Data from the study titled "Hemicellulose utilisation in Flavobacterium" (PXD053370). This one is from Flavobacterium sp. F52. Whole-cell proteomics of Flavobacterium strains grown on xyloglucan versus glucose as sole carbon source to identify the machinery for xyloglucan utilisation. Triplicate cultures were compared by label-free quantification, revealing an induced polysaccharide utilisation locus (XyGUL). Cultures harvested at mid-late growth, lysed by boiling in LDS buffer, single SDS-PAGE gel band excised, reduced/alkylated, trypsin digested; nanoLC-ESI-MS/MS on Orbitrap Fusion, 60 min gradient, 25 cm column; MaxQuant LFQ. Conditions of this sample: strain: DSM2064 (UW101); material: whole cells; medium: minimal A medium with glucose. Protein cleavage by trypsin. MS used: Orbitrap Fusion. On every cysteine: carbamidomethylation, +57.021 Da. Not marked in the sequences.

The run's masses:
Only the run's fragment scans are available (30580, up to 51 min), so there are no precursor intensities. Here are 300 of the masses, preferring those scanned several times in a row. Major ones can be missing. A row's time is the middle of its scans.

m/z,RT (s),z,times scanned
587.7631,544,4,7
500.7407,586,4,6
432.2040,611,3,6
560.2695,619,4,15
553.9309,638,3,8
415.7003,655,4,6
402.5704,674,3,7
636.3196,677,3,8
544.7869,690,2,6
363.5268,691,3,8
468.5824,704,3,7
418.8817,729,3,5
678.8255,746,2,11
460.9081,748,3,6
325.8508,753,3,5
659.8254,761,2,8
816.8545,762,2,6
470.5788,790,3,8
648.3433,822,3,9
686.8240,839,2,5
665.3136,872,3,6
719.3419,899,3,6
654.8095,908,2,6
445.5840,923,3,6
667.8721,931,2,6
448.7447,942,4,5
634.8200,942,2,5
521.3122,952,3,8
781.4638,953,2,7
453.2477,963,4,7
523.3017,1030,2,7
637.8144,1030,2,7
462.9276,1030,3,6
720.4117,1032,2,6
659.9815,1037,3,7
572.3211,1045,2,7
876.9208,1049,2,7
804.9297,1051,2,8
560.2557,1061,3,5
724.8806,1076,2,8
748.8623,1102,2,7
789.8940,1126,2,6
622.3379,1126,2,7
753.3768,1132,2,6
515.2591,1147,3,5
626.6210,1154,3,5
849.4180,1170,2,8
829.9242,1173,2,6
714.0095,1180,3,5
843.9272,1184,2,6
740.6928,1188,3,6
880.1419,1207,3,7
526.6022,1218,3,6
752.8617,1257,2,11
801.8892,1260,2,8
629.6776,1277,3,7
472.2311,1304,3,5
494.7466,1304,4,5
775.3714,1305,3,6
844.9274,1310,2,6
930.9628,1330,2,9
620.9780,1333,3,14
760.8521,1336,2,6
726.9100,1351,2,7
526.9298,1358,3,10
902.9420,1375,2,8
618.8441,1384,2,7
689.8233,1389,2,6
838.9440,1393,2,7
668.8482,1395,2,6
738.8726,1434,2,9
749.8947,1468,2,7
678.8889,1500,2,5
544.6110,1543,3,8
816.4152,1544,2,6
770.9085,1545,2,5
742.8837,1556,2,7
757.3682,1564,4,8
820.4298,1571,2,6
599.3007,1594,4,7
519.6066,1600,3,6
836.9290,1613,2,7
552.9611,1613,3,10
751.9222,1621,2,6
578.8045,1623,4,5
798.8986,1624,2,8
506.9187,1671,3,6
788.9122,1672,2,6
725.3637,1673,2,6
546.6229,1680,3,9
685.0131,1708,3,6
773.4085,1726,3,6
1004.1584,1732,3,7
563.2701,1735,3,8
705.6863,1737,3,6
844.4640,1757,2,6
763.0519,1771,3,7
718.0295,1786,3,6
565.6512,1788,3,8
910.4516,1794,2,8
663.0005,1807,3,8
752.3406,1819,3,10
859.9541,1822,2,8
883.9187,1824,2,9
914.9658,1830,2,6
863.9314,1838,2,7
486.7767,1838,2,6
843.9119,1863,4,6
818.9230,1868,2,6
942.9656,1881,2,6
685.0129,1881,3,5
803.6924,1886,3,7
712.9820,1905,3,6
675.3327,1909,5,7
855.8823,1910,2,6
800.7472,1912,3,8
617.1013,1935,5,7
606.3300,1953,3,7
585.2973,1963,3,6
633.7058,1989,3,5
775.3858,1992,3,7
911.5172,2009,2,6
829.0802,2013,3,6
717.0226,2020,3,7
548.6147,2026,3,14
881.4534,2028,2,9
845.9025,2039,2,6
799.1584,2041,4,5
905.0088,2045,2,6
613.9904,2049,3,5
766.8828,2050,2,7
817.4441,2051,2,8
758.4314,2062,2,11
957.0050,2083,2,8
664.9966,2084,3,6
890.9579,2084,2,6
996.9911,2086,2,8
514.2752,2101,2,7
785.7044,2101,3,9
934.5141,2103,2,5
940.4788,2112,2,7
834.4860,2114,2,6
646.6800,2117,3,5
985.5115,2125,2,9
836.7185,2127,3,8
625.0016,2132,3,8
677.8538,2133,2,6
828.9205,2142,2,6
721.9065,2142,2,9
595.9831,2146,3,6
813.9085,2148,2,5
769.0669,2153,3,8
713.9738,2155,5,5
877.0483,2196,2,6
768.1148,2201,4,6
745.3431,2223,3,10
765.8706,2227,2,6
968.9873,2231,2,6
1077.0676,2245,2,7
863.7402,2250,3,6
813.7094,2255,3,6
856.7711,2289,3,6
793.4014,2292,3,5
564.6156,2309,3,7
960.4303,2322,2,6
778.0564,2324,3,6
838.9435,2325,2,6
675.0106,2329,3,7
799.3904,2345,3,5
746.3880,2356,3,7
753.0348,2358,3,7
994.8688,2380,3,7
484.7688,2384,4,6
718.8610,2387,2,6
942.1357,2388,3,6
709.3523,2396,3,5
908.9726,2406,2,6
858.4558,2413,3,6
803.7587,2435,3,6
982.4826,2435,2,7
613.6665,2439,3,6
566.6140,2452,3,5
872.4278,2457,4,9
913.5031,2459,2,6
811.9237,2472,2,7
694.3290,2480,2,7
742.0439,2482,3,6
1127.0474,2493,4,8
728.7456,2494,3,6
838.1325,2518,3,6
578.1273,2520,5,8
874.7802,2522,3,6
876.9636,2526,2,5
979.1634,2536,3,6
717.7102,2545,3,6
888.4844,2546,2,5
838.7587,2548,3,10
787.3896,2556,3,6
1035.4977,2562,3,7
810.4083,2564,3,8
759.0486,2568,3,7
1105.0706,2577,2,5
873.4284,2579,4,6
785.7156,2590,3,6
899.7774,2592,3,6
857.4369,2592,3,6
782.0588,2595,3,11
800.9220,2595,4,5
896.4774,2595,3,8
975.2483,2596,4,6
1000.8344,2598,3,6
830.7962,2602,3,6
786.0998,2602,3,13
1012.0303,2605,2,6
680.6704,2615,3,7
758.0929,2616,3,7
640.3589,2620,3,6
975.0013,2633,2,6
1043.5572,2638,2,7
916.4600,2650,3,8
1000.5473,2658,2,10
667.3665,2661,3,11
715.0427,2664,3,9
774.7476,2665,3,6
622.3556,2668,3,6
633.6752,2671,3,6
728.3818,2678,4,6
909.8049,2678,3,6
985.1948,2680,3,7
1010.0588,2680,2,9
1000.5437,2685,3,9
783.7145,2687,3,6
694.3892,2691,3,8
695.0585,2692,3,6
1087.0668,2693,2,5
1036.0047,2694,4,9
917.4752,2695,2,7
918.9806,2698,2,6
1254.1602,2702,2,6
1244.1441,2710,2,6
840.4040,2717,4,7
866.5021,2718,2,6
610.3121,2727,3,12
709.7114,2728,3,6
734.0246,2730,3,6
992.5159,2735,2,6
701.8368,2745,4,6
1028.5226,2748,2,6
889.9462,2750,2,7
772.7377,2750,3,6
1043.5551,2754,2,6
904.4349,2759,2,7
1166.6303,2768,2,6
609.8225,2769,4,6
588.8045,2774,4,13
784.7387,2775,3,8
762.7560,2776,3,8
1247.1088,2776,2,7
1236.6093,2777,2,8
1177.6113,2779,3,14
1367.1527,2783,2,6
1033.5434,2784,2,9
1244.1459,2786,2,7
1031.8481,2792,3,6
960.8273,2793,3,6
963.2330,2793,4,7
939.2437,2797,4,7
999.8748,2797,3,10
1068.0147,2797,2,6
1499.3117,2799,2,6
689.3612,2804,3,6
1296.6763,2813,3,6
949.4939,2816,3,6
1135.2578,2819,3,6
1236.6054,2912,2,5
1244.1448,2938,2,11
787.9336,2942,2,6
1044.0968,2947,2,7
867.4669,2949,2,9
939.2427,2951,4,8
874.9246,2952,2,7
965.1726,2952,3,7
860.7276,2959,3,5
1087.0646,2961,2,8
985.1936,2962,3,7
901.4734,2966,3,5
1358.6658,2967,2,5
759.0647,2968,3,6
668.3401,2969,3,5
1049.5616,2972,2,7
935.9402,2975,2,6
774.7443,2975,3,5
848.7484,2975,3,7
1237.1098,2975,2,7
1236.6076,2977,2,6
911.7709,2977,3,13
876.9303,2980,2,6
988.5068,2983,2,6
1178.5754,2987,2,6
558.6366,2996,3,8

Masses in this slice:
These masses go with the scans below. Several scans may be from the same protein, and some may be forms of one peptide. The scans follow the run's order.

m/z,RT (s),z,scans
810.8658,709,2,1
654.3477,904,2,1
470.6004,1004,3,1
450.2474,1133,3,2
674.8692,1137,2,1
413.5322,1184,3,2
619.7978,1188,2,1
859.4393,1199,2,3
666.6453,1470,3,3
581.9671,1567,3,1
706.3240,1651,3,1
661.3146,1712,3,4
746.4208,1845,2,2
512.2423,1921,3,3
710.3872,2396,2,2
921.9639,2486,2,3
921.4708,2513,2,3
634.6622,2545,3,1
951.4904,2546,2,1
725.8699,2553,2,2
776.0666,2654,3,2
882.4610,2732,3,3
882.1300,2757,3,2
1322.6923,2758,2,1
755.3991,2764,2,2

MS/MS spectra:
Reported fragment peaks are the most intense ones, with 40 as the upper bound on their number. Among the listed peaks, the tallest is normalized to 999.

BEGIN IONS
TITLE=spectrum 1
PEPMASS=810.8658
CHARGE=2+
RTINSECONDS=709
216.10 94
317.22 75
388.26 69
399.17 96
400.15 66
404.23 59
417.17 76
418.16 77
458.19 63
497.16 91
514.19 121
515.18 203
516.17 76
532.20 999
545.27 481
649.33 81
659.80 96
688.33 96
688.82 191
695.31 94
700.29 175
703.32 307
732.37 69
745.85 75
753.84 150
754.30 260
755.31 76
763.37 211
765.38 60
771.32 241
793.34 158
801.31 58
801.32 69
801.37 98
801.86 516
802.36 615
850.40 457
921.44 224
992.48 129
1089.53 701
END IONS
Peaks accounted for: b2 (216.10), y3 (317.22), y4 (388.26), b4-18 (399.17), b4-17 (400.15), b4 (417.17), b5-18 (514.19), b5-17 (515.18), b5 (532.20), y11^2 (545.27), y6 (649.33), y13^2 (659.80), b7 (700.29), y14^2 (703.32), y15^2 (753.84), b8-17 (754.30), y7 (763.37), b8 (771.32), precursor-18^2 (801.86), precursor-17^2 (802.36), y8 (850.40), y9 (921.44), y10 (992.48), y11 (1089.53)
Proposed sequence: NTSNDPAASNM[Oxidation]NAVAK (prob. 99%)

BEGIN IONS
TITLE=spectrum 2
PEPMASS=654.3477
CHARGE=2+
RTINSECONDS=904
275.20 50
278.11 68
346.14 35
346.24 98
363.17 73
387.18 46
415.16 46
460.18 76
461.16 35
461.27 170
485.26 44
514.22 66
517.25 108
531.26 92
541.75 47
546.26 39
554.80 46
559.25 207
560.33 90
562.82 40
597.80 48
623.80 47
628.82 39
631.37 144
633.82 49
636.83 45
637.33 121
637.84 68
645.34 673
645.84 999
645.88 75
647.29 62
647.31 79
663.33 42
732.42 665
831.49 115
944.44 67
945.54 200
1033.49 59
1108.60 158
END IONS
Peaks accounted for: y2 (275.20), int. YN (278.11), b3-17 (346.14), y3 (346.24), b3 (363.17), int. TAVD (387.18), b4-17 (460.18), y4 (461.27), y10^2 (554.80), b5-17 (559.25), y5 (560.33), y6 (631.37), precursor-18^2 (645.34), precursor-17^2 (645.84), y7 (732.42), y8 (831.49), b9-18 (944.44), y9 (945.54), b10 (1033.49), y10 (1108.60)
Proposed sequence: QAYNVTAVDAKK (prob. 99%)

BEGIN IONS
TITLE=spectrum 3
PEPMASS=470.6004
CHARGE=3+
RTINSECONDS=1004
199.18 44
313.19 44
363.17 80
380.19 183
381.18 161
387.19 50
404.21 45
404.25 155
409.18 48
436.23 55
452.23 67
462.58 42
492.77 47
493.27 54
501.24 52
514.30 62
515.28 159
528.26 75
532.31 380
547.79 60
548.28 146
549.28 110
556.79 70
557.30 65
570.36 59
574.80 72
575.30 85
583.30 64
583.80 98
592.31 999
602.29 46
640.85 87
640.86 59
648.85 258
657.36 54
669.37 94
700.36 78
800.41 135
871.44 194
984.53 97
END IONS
Peaks accounted for: int. IAQ (313.19), y3-17 (387.19), y3 (404.21), y7^2 (436.23), y8^2 (492.77), y8^2 13C (493.27), y4-18 (514.30), y4-17 (515.28), y4 (532.31), y9-18^2 (547.79), y9-17^2 (548.28), y9^2 (556.79), y10-17^2 (583.80), y10^2 (592.31), y11^2 (648.85), y5 (669.37), y6 (800.41), y7 (871.44), y8 (984.53)
Proposed sequence: LIAQLAMHKQEK (prob. 99%)

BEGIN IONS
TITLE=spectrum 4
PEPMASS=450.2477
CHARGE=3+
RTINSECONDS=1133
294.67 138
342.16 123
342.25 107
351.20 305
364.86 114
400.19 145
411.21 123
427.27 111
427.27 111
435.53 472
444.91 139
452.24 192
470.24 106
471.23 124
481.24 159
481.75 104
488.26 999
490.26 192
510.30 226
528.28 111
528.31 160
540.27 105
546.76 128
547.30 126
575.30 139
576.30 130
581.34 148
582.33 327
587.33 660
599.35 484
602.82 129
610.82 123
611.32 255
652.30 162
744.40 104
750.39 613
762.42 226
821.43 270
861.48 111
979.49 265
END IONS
Peaks accounted for: int. HGF (342.16), y3 (351.20), y7^2 (411.21), b5 (427.27), y4-17 (471.23), y9-18^2 (481.24), y4 (488.26), y9^2 (490.26), b6-18 (510.30), b11^2 (528.28), b6 (528.31), y11^2 (575.30), b7-18 (581.34), b7-17 (582.33), y5 (587.33), b7 (599.35), y12^2 (610.82), b8-18 (744.40), y6 (750.39), b8 (762.42), y7 (821.43), b9 (861.48), y9 (979.49)
Proposed sequence: KAGLGTAYVHGFK (prob. 99%)

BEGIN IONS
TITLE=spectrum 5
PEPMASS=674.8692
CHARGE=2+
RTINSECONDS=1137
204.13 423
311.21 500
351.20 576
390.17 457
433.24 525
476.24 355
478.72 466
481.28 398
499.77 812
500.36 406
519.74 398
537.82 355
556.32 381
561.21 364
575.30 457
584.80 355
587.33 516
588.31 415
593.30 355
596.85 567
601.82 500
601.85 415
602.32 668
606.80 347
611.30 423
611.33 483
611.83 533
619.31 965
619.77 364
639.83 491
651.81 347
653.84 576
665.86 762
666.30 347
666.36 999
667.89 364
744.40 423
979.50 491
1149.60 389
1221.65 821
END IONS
The same neutral mass as scan 4, at another charge and at about the same time. Shared peaks include that scan's y3, y5, y9 and y11^2.
Peaks accounted for: y3 (351.20), b10^2 (499.77), y11^2 (575.30), y5 (587.33), b12-17^2 (593.30), b12^2 (601.82), y12-17^2 (602.32), precursor-18^2 (665.86), precursor-17^2 (666.36), b8-18 (744.40), y9 (979.50), y11 (1149.60)
Proposed sequence: KAGLGTAYVHGFK (prob. 90%)

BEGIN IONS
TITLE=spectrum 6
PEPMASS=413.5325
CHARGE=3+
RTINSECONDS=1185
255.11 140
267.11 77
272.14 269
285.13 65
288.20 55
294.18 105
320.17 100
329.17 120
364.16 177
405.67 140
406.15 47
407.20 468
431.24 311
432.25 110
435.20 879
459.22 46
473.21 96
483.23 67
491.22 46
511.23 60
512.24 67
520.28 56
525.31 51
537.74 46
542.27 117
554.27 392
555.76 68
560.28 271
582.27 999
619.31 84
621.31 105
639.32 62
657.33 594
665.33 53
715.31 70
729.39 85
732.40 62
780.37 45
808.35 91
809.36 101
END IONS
Peaks accounted for: b2-17 (255.11), int. EH (267.11), b2 (272.14), int. HF (285.13), y2 (294.18), y5-18^2 (320.17), y5^2 (329.17), int. PEH (364.16), a3 (407.20), y3 (431.24), b3 (435.20), b7^2 (473.21), int. FPEH (511.23), b8-18^2 (537.74), y4-18 (542.27), a4 (554.27), y4 (560.28), b4 (582.27), y5-18 (639.32), y5 (657.33), a6 (780.37), b6 (808.35)
Proposed sequence: DRYFPEHFK (prob. 90%)

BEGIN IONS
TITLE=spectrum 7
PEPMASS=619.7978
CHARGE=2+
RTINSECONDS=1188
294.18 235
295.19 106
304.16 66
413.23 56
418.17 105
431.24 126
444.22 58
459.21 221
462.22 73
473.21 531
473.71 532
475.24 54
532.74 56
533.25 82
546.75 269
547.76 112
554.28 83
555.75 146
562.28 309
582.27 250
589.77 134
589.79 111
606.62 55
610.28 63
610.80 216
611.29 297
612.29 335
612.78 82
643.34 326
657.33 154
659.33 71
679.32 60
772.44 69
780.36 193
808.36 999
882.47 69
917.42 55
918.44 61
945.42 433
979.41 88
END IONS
Same neutral mass as scan 6, at another charge and at about the same time. Recurring here: that scan's b4, b6, b7^2, y2, y3 and y5.
Peaks accounted for: y2 (294.18), y3-18 (413.23), b3-17 (418.17), y3 (431.24), b7^2 (473.21), b7^2 13C (473.71), b8^2 (546.75), y8^2 (562.28), b4 (582.27), precursor-18^2 (610.80), precursor-18^2 13C (611.29), y5 (657.33), b5 (679.32), a6 (780.36), b6 (808.36), a7 (917.42), b7 (945.42)
Proposed sequence: DRYFPEHFK (prob. 99%)

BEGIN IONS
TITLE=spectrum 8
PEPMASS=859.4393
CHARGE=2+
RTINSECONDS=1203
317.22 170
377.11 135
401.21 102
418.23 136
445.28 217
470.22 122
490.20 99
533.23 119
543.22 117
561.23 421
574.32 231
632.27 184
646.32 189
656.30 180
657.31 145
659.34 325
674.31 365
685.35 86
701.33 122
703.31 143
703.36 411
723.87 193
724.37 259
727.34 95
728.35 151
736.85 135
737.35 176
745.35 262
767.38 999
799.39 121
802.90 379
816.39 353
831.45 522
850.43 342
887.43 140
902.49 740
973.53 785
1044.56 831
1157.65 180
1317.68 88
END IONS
Peaks accounted for: y3 (317.22), int. SEC (377.11), y5 (445.28), int. SECL (490.20), a5 (533.23), b5-18 (543.22), b5 (561.23), y6 (574.32), a6 (646.32), b6-18 (656.30), y13^2 (659.34), b6 (674.31), y7-18 (685.35), b14^2 (701.33), y7 (703.36), y14^2 (723.87), y14^2 13C (724.37), b7-18 (727.34), b15^2 (736.85), b15^2 13C (737.35), b7 (745.35), y15^2 (767.38), y16^2 (802.90), b8 (816.39), y8 (831.45), precursor-18^2 (850.43), b9 (887.43), y9 (902.49), y10 (973.53), y11 (1044.56), y12 (1157.65), y13 (1317.68)
Proposed sequence: LASECLAAAKEEGAAVK (prob. 99%)

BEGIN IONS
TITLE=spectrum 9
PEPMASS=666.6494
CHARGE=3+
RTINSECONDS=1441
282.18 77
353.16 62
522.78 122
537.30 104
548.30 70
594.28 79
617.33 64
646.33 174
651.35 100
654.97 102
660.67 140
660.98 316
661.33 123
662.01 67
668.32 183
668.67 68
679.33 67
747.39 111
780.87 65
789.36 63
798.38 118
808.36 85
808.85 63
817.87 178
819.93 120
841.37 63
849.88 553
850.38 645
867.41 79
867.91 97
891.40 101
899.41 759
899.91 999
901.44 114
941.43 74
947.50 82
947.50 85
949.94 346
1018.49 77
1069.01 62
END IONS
Peaks accounted for: b3-18 (282.18), int. GGTH (353.16), y4 (537.30), y5 (651.35), precursor-17^3 (660.98), y6 (798.38), y15-64^2 (817.87), y15-17^2 (841.37), y15^2 (849.88), y15^2 13C (850.38), y16-64^2 (867.41), y16-64^2 13C (867.91), y16^2 (899.41), y16^2 13C (899.91), y17-17^2 (941.43), y17^2 (949.94)
Proposed sequence: VTVGGTHGFDQTM[Oxidation]NYNLK (prob. 90%)

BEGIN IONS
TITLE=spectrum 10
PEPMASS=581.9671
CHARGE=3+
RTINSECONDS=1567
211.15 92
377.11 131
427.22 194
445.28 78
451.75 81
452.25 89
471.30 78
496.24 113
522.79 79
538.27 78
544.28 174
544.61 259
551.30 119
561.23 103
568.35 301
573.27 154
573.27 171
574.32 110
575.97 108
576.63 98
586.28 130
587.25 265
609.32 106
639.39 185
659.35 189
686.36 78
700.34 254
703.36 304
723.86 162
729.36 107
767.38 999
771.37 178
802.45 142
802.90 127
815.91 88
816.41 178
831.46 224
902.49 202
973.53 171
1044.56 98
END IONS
Relative to scan 8, the neutral mass is about 26.02 Da heavier. Recurring here: that scan's y8, y9, y10, y11, y13^2, y14^2, y15^2 and y16^2. Moved by the same mass: that scan's b5 to 587.25, b6 to 700.34, b7 to 771.37.
Peaks accounted for: b2 (211.15), int. SEC (377.11), b4 (427.22), y5 (445.28), y9^2 (451.75), y9^2 13C (452.25), y11^2 (522.79), y6 (574.32), precursor-18^3 (575.97), b5 (587.25), y13^2 (659.35), b6 (700.34), y7 (703.36), y14^2 (723.86), y15^2 (767.38), b7 (771.37), y16^2 (802.90), y8 (831.46), y9 (902.49), y10 (973.53), y11 (1044.56)
Proposed sequence: [Delta:H(2)C(2)]-LASECLAAAKEEGAAVK (prob. 80%); something unlisted (prob. 20%)

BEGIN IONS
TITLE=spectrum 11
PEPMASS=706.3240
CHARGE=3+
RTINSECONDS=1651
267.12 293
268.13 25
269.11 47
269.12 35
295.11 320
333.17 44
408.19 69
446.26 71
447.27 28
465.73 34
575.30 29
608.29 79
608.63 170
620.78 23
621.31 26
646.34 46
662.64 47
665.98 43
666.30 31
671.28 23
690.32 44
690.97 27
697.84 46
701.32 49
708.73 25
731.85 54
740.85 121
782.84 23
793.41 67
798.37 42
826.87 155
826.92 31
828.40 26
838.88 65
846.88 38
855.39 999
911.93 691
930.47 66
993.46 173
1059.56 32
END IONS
Peaks accounted for: a2 (267.12), b2 (295.11), y3 (333.17), b3 (408.19), y4 (446.26), y8^2 (465.73), y5 (575.30), y17^3 (608.29), y17^3 13C (608.63), y6 (646.34), y18^3 (662.64), y13-18^2 (731.85), y13^2 (740.85), y7 (793.41), y14^2 (798.37), y15^2 (826.87), y16-17^2 (846.88), y16^2 (855.39), y17^2 (911.93), y8 (930.47), y18^2 (993.46)
Proposed sequence: MYLGGDSGYDKHFAEIGEK (prob. 99%)

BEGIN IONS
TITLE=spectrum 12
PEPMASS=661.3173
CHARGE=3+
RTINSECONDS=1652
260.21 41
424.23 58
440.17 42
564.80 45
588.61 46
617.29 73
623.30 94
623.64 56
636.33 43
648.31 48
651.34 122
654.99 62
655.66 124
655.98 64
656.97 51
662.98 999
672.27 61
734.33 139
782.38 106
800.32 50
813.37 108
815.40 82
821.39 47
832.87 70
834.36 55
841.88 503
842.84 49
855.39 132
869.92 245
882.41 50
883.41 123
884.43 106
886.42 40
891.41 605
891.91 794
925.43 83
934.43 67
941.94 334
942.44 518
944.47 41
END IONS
Relative to scan 9, this peptide measures about 16.00 Da lighter. Shared peaks include that scan's y5. Moved by the same mass, divided by the ion's charge: that scan's y6 to 782.38, y15^2 to 841.88, y16^2 to 891.41, y17^2 to 941.94.
Peaks accounted for: y5 (651.34), y12^2 (734.33), y6 (782.38), y14^2 (813.37), y15-18^2 (832.87), y15^2 (841.88), y16-18^2 (882.41), y16^2 (891.41), y16^2 13C (891.91), y17^2 (941.94), y17^2 13C (942.44)
Proposed sequence: VTVGGTHGFDQTMNYNLK (prob. 90%)

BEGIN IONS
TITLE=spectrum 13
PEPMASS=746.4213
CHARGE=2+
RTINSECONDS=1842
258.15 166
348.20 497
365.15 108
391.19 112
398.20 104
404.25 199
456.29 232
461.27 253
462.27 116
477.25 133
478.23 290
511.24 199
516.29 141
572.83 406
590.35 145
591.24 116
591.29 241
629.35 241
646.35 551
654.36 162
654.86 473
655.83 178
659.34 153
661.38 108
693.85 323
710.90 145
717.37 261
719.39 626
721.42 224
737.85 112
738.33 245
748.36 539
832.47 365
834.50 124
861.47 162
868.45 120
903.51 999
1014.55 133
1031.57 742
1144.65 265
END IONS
Peaks accounted for: y2-18 (258.15), b3 (348.20), y3 (404.25), b4 (461.27), y9^2 (516.29), y10^2 (572.83), y11^2 (654.36), y12^2 (710.90), y6 (719.39), y7 (832.47), y8 (903.51), y9-17 (1014.55), y9 (1031.57), y10 (1144.65)
Proposed sequence: AIYLQAIVTDKEK (prob. 99%)

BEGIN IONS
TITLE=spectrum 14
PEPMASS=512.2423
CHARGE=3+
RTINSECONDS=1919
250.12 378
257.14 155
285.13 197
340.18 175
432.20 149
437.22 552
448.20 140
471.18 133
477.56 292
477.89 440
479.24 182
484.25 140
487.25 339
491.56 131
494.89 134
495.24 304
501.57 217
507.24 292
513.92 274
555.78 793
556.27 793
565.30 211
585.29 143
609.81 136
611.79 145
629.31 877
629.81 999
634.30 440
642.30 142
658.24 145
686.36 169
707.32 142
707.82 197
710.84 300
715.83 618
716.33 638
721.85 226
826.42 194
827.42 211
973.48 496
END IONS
Peaks accounted for: a2 (250.12), y5^2 (340.18), int. FHF (432.20), y3 (437.22), int. YFH (448.20), y7^2 (487.25), y8^2 (555.78), y8^2 13C (556.27), y4 (565.30), y9^2 (629.31), y9^2 13C (629.81), y10^2 (710.84), y6 (826.42), y7 (973.48)
Proposed sequence: NYFHFFNKFDR (prob. 99%)

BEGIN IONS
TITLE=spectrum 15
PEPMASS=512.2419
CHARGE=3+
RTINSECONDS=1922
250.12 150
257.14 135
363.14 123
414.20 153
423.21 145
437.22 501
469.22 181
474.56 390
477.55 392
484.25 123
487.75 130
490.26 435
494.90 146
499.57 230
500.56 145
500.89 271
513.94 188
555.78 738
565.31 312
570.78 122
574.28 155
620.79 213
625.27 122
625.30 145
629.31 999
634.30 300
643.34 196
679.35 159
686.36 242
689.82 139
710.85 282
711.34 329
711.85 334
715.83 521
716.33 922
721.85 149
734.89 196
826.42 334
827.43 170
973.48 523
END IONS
The same precursor as scan 14 and at about the same time. Shared peaks include that scan's y3, y4, y6, y7, y8^2, y9^2 and y10^2.
Peaks accounted for: a2 (250.12), y3 (437.22), y8^2 (555.78), y4 (565.31), y9-17^2 (620.79), y9^2 (629.31), y5 (679.35), y10^2 (710.85), y10^2 13C (711.34), y10^2 13C2 (711.85), y6 (826.42), y7 (973.48)
Proposed sequence: NYFHFFNKFDR (prob. 99%)

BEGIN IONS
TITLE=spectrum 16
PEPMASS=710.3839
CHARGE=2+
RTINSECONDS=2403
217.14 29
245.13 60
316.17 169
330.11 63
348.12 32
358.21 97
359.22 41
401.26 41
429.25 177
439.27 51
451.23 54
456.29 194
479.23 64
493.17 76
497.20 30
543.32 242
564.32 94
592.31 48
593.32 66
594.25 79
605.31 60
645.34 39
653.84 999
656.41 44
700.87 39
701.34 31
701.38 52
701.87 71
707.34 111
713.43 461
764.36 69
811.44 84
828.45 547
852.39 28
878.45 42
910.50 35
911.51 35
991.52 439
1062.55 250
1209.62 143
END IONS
Peaks accounted for: int. PFA (316.17), b3 (358.21), a4 (401.26), b4 (429.25), y4-17 (439.27), y4 (456.29), int. FAYD (497.20), y5 (543.32), a5 (564.32), b5 (592.31), int. PFAYD (594.25), y11^2 (605.31), y12^2 (653.84), y6 (656.41), precursor-18^2 (701.38), precursor-17^2 (701.87), b6 (707.34), y7 (713.43), b7 (764.36), y8 (828.45), y9 (991.52), y10 (1062.55), y11 (1209.62)
Proposed sequence: LPFAYDGLSPALR (prob. 99%)

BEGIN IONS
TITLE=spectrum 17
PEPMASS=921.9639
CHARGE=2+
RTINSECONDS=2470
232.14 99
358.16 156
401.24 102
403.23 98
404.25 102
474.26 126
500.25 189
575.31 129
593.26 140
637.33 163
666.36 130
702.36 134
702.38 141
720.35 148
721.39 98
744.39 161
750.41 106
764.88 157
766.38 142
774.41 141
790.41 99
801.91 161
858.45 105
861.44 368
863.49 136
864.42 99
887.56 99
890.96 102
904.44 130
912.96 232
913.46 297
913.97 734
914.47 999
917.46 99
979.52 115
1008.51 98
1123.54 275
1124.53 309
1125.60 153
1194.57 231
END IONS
Peaks accounted for: y2 (232.14), b4 (401.24), y5 (575.31), b7-18 (702.38), y7 (774.41), y8 (861.44), precursor-18^2 (912.96), precursor-18^2 13C (913.46), y9 (1008.51), y10 (1123.54), y11 (1194.57)
Proposed sequence: LSLSTFAN[Deamidated]FSAQETLGR (prob. 99%)

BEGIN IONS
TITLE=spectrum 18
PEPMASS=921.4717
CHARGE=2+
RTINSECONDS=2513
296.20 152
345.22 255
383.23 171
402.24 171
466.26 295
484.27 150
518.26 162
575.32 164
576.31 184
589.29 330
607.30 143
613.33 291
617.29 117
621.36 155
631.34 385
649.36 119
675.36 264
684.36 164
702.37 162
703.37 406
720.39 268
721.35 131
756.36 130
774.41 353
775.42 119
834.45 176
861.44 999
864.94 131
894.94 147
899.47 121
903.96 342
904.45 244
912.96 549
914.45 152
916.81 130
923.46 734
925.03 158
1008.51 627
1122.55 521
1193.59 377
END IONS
Compared with scan 17, this peptide measures about 0.98 Da lighter. The peaks in common include scan 17's y5, y7, y8 and y9. Shifted by that mass: that scan's y10 to 1122.55, y11 to 1193.59.
Peaks accounted for: b3-18 (296.20), y3 (345.22), b4-18 (383.23), b5-18 (484.27), y5 (575.32), a6 (621.36), b6-18 (631.34), b6 (649.36), b7-18 (702.37), y6 (703.37), b7 (720.39), y13^2 (721.35), y14-17^2 (756.36), y7 (774.41), b8 (834.45), y8 (861.44), y16^2 (864.94), precursor-17^2 (912.96), y9 (1008.51), y10 (1122.55), y11 (1193.59)
Proposed sequence: LSLSTFANFSAQETLGR (prob. 99%)

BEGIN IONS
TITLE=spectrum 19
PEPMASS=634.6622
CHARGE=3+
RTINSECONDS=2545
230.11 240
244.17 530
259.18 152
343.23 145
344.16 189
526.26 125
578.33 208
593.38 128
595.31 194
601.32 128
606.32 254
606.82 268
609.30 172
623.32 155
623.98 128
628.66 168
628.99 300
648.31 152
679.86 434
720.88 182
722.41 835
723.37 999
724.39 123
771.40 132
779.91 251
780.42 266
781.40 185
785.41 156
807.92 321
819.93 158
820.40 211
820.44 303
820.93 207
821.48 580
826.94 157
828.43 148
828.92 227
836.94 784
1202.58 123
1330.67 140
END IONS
Peaks accounted for: b2 (230.11), y2 (244.17), y3 (343.23), b3 (344.16), b5-18 (526.26), y5 (593.38), y10^2 (606.32), y10^2 13C (606.82), precursor-18^3 (628.66), precursor-17^3 (628.99), y11^2 (679.86), y6 (722.41), y12^2 (723.37), y13-17^2 (771.40), y13^2 (779.91), y13^2 13C (780.42), b7 (820.40), y7 (821.48), y14-17^2 (828.43), y14-17^2 13C (828.92), y14^2 (836.94)
Proposed sequence: TQNLSFENFVEHIVPK (prob. 99%)

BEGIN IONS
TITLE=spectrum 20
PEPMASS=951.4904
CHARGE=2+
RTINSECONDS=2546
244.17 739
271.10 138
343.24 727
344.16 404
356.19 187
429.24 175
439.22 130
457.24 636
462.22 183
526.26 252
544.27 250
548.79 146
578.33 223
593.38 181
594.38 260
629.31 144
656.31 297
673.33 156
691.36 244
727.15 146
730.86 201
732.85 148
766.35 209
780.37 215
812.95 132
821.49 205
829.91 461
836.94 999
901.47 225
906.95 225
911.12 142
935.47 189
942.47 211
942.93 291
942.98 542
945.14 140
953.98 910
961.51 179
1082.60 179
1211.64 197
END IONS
The same neutral mass as scan 19, at another charge and at about the same time. The peaks in common include that scan's b3, y2, y3, y5, y7 and y14^2.
Peaks accounted for: y2 (244.17), y3 (343.24), b3 (344.16), int. QNL (356.19), a4 (429.24), b4-18 (439.22), b4 (457.24), b5-18 (526.26), b5 (544.27), y5 (593.38), b6-18 (673.33), b13^2 (780.37), y7 (821.49), b14^2 (829.91), y14^2 (836.94), precursor-18^2 (942.47), precursor-17^2 (942.98), y9 (1082.60), y10 (1211.64)
Proposed sequence: TQNLSFENFVEHIVPK (prob. 99%)

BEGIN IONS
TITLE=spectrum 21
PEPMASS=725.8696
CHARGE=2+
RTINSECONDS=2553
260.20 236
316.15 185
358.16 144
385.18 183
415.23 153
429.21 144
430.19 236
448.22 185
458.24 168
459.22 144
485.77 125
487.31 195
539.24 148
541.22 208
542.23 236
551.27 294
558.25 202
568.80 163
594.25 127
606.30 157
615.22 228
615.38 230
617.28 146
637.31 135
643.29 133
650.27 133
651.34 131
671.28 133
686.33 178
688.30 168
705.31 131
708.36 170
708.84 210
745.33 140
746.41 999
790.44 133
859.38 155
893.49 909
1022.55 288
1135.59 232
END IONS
Peaks accounted for: y2 (260.20), b3 (316.15), b4 (430.19), y4 (487.31), b5-17 (541.22), b5 (558.25), y5 (615.38), b6-17 (688.30), b6 (705.31), y6 (746.41), y7 (893.49), y9 (1135.59)
Proposed sequence: SDLNQFMQNLIK (prob. 99%)

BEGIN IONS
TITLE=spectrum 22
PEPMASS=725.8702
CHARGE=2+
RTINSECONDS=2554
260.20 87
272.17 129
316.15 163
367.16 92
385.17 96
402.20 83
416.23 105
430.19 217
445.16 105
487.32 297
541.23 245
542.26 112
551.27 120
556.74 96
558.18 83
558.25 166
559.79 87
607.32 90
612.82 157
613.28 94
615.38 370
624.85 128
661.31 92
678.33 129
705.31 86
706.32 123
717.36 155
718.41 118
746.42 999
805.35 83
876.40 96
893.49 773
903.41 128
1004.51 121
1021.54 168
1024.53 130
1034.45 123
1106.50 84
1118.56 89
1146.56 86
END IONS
The same precursor as scan 21 and at about the same time. Shared peaks include that scan's b4, b5, b6, y2, y4, y5, y6 and y7.
Peaks accounted for: y2 (260.20), b3 (316.15), a4 (402.20), b4 (430.19), y4 (487.32), b5-17 (541.23), b5 (558.25), y9-17^2 (559.79), y5 (615.38), b6 (705.31), precursor-17^2 (717.36), y6 (746.42), y7 (893.49), y8-17 (1004.51), y8 (1021.54), y9-17 (1118.56)
Proposed sequence: SDLNQFMQNLIK (prob. 99%)

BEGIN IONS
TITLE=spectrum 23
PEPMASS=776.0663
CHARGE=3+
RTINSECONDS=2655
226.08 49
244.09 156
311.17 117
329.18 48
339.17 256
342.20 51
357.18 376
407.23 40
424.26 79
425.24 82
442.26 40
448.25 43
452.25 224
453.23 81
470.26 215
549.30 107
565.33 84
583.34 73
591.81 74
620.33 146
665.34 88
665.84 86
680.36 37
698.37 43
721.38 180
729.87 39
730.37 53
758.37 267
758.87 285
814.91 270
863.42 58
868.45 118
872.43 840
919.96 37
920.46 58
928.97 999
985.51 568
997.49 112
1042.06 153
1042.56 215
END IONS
Peaks accounted for: b2-18 (226.08), b2 (244.09), a3 (329.18), b3-18 (339.17), int. LID (342.20), b3 (357.18), a4 (442.26), y4 (448.25), b4-18 (452.25), b4-17 (453.23), b4 (470.26), y5 (549.30), b5-18 (565.33), b5 (583.34), y11^2 (591.81), y6 (620.33), b6-18 (680.36), b6 (698.37), y7 (721.38), b13^2 (729.87), b13^2 13C (730.37), y14^2 (758.37), y14^2 13C (758.87), y15^2 (814.91), y16-18^2 (863.42), y8 (868.45), y16^2 (872.43), y17-18^2 (919.96), y17-17^2 (920.46), y17^2 (928.97), y18^2 (985.51), y9 (997.49), y19^2 (1042.06), y19^2 13C (1042.56)
Proposed sequence: ENLLIDLGEFGKEFTATSSVR (prob. 99%)

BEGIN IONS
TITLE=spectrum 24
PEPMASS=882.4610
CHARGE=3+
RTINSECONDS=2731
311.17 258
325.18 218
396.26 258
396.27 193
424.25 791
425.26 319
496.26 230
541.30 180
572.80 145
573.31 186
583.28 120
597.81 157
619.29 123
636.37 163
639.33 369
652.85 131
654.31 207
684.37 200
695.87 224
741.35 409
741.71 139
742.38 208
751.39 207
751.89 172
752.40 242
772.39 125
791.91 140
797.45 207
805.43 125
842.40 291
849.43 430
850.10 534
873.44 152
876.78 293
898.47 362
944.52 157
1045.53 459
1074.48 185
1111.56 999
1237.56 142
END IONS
Peaks accounted for: b3 (311.17), int. PNI (325.18), a4 (396.26), b4 (424.25), y9^2 (572.80), y5 (636.37), b6 (684.37), y6 (751.39), b7 (797.45), y22^3 (849.43), precursor-17^3 (876.78), y7 (898.47), b8 (944.52), y8 (1045.53), y19^2 (1111.56)
Proposed sequence: VPNIPYLFGNLDGTVFFN[Deamidated]DVFKK (prob. 90%)

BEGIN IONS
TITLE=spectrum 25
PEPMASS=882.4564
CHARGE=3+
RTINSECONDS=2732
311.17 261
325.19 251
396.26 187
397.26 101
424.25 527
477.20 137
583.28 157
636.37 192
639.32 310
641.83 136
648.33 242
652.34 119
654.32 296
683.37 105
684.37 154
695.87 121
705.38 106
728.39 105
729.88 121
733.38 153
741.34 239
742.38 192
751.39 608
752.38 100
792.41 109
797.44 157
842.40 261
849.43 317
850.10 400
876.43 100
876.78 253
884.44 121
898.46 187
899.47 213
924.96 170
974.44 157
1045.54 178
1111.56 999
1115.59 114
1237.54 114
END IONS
Same precursor as scan 24 and at about the same time. Recurring here: that scan's b6, b7, y5, y6, y7, y8, y19^2 and y22^3.
Peaks accounted for: b3 (311.17), int. PNI (325.19), a4 (396.26), b4 (424.25), int. FN[Deamidated]DV (477.20), y5 (636.37), b6 (684.37), y6-18 (733.38), y6 (751.39), b7 (797.44), y22^3 (849.43), precursor-17^3 (876.78), y7 (898.46), y7 13C (899.47), y16^2 (924.96), y8 (1045.54), y19^2 (1111.56), b10 (1115.59)
Proposed sequence: VPNIPYLFGNLDGTVFFN[Deamidated]DVFKK (prob. 85%); something unlisted (prob. 15%)

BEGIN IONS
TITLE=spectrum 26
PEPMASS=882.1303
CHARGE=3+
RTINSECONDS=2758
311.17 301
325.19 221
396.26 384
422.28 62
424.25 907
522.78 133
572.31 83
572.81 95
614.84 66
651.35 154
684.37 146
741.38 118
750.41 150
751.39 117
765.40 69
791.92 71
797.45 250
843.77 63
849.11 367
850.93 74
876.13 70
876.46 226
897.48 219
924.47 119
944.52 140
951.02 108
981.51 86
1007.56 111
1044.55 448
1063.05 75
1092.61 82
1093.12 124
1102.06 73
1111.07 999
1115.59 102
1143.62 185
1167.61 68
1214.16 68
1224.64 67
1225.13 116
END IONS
Relative to scan 25, this peptide measures about 0.98 Da lighter. Recurring here: that scan's b3, b4, b6, b7 and b10. Moved by the same mass, divided by the ion's charge: that scan's y6 to 750.41, y7 to 897.48, y8 to 1044.55, y16^2 to 924.47, y19^2 to 1111.07.
Peaks accounted for: b3 (311.17), int. PNI (325.19), a4 (396.26), y3 (422.28), b4 (424.25), y8^2 (522.78), y9^2 (572.31), y9^2 13C (572.81), y11^2 (651.35), b6 (684.37), y6 (750.41), y13^2 (765.40), b7 (797.45), y22^3 (849.11), y15^2 (850.93), precursor-18^3 (876.13), precursor-17^3 (876.46), y7 (897.48), y16^2 (924.47), b8 (944.52), y8 (1044.55), y19-18^2 (1102.06), y19^2 (1111.07), b10 (1115.59), y9 (1143.62), y20^2 (1167.61), y21^2 (1224.64), y21^2 13C (1225.13)
Proposed sequence: VPNIPYLFGNLDGTVFFNDVFKK (prob. 98%)

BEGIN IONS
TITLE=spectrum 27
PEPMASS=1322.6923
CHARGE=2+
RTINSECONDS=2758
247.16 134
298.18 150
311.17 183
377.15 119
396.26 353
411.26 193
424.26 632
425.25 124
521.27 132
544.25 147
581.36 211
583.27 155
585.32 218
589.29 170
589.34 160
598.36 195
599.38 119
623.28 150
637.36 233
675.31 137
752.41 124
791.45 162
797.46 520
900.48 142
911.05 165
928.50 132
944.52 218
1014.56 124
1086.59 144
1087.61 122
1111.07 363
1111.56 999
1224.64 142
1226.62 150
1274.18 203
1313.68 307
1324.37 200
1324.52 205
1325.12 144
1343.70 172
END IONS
Same neutral mass as scan 26, at another charge and at about the same time. The peaks in common include scan 26's b3, b4, b7, b8, y19^2 and y21^2.
Peaks accounted for: b3 (311.17), int. FND (377.15), a4 (396.26), b4 (424.26), int. PYLF (521.27), b7 (797.46), b8 (944.52), y19^2 (1111.07), y21^2 (1224.64), precursor-18^2 (1313.68), b12 (1343.70)
Proposed sequence: VPNIPYLFGNLDGTVFFNDVFKK (prob. 90%)

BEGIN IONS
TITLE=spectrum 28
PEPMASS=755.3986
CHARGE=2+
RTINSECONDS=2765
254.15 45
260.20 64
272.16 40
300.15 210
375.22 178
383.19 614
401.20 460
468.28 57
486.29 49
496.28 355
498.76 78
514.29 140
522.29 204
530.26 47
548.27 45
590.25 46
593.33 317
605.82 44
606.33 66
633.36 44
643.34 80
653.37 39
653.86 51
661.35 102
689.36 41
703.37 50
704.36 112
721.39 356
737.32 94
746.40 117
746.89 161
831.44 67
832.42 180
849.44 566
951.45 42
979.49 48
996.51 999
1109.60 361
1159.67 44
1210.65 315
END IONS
Peaks accounted for: y2 (260.20), a3 (272.16), b3 (300.15), y3 (375.22), b4-18 (383.19), b4 (401.20), a5 (486.29), b5-18 (496.28), y8^2 (498.76), b5 (514.29), y4 (522.29), y5 (593.33), y10^2 (605.82), y10^2 13C (606.33), a6 (633.36), b6-18 (643.34), b6 (661.35), y6-18 (703.37), y6-17 (704.36), y6 (721.39), precursor-18^2 (746.40), precursor-18^2 13C (746.89), y7-18 (831.44), y7-17 (832.42), y7 (849.44), y8-17 (979.49), y8 (996.51), y9 (1109.60), y10 (1210.65)
Proposed sequence: DALTLFQQAFDLK (prob. 99%)

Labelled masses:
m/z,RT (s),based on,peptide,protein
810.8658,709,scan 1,NTSNDPAASNM[Oxidation]NAVAK,-
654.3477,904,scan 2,QAYNVTAVDAKK,-
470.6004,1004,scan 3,LIAQLAMHKQEK,-
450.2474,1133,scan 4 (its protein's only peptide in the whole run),KAGLGTAYVHGFK,Polyprenol monophosphomannose synthase (A0AA94F1Z5) (rests on one peptide)
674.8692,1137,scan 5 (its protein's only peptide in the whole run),KAGLGTAYVHGFK,Polyprenol monophosphomannose synthase (A0AA94F1Z5) (rests on one peptide)
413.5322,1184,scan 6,DRYFPEHFK,-
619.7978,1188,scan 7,DRYFPEHFK,-
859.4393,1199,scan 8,LASECLAAAKEEGAAVK,-
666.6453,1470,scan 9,VTVGGTHGFDQTM[Oxidation]NYNLK,-
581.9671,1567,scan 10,[Delta:H(2)C(2)]-LASECLAAAKEEGAAVK (uncertain),-
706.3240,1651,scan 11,MYLGGDSGYDKHFAEIGEK,-
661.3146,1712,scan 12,VTVGGTHGFDQTMNYNLK,-
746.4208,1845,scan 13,AIYLQAIVTDKEK,-
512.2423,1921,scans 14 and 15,NYFHFFNKFDR,-
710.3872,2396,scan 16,LPFAYDGLSPALR,-
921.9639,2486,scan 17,LSLSTFAN[Deamidated]FSAQETLGR,-
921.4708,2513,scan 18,LSLSTFANFSAQETLGR,-
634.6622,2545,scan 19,TQNLSFENFVEHIVPK,-
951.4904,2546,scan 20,TQNLSFENFVEHIVPK,-
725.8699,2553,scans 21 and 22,SDLNQFMQNLIK,-
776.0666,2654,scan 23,ENLLIDLGEFGKEFTATSSVR,-
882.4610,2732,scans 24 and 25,VPNIPYLFGNLDGTVFFN[Deamidated]DVFKK,-
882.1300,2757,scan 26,VPNIPYLFGNLDGTVFFNDVFKK,-
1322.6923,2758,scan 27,VPNIPYLFGNLDGTVFFNDVFKK,-
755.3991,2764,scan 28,DALTLFQQAFDLK,-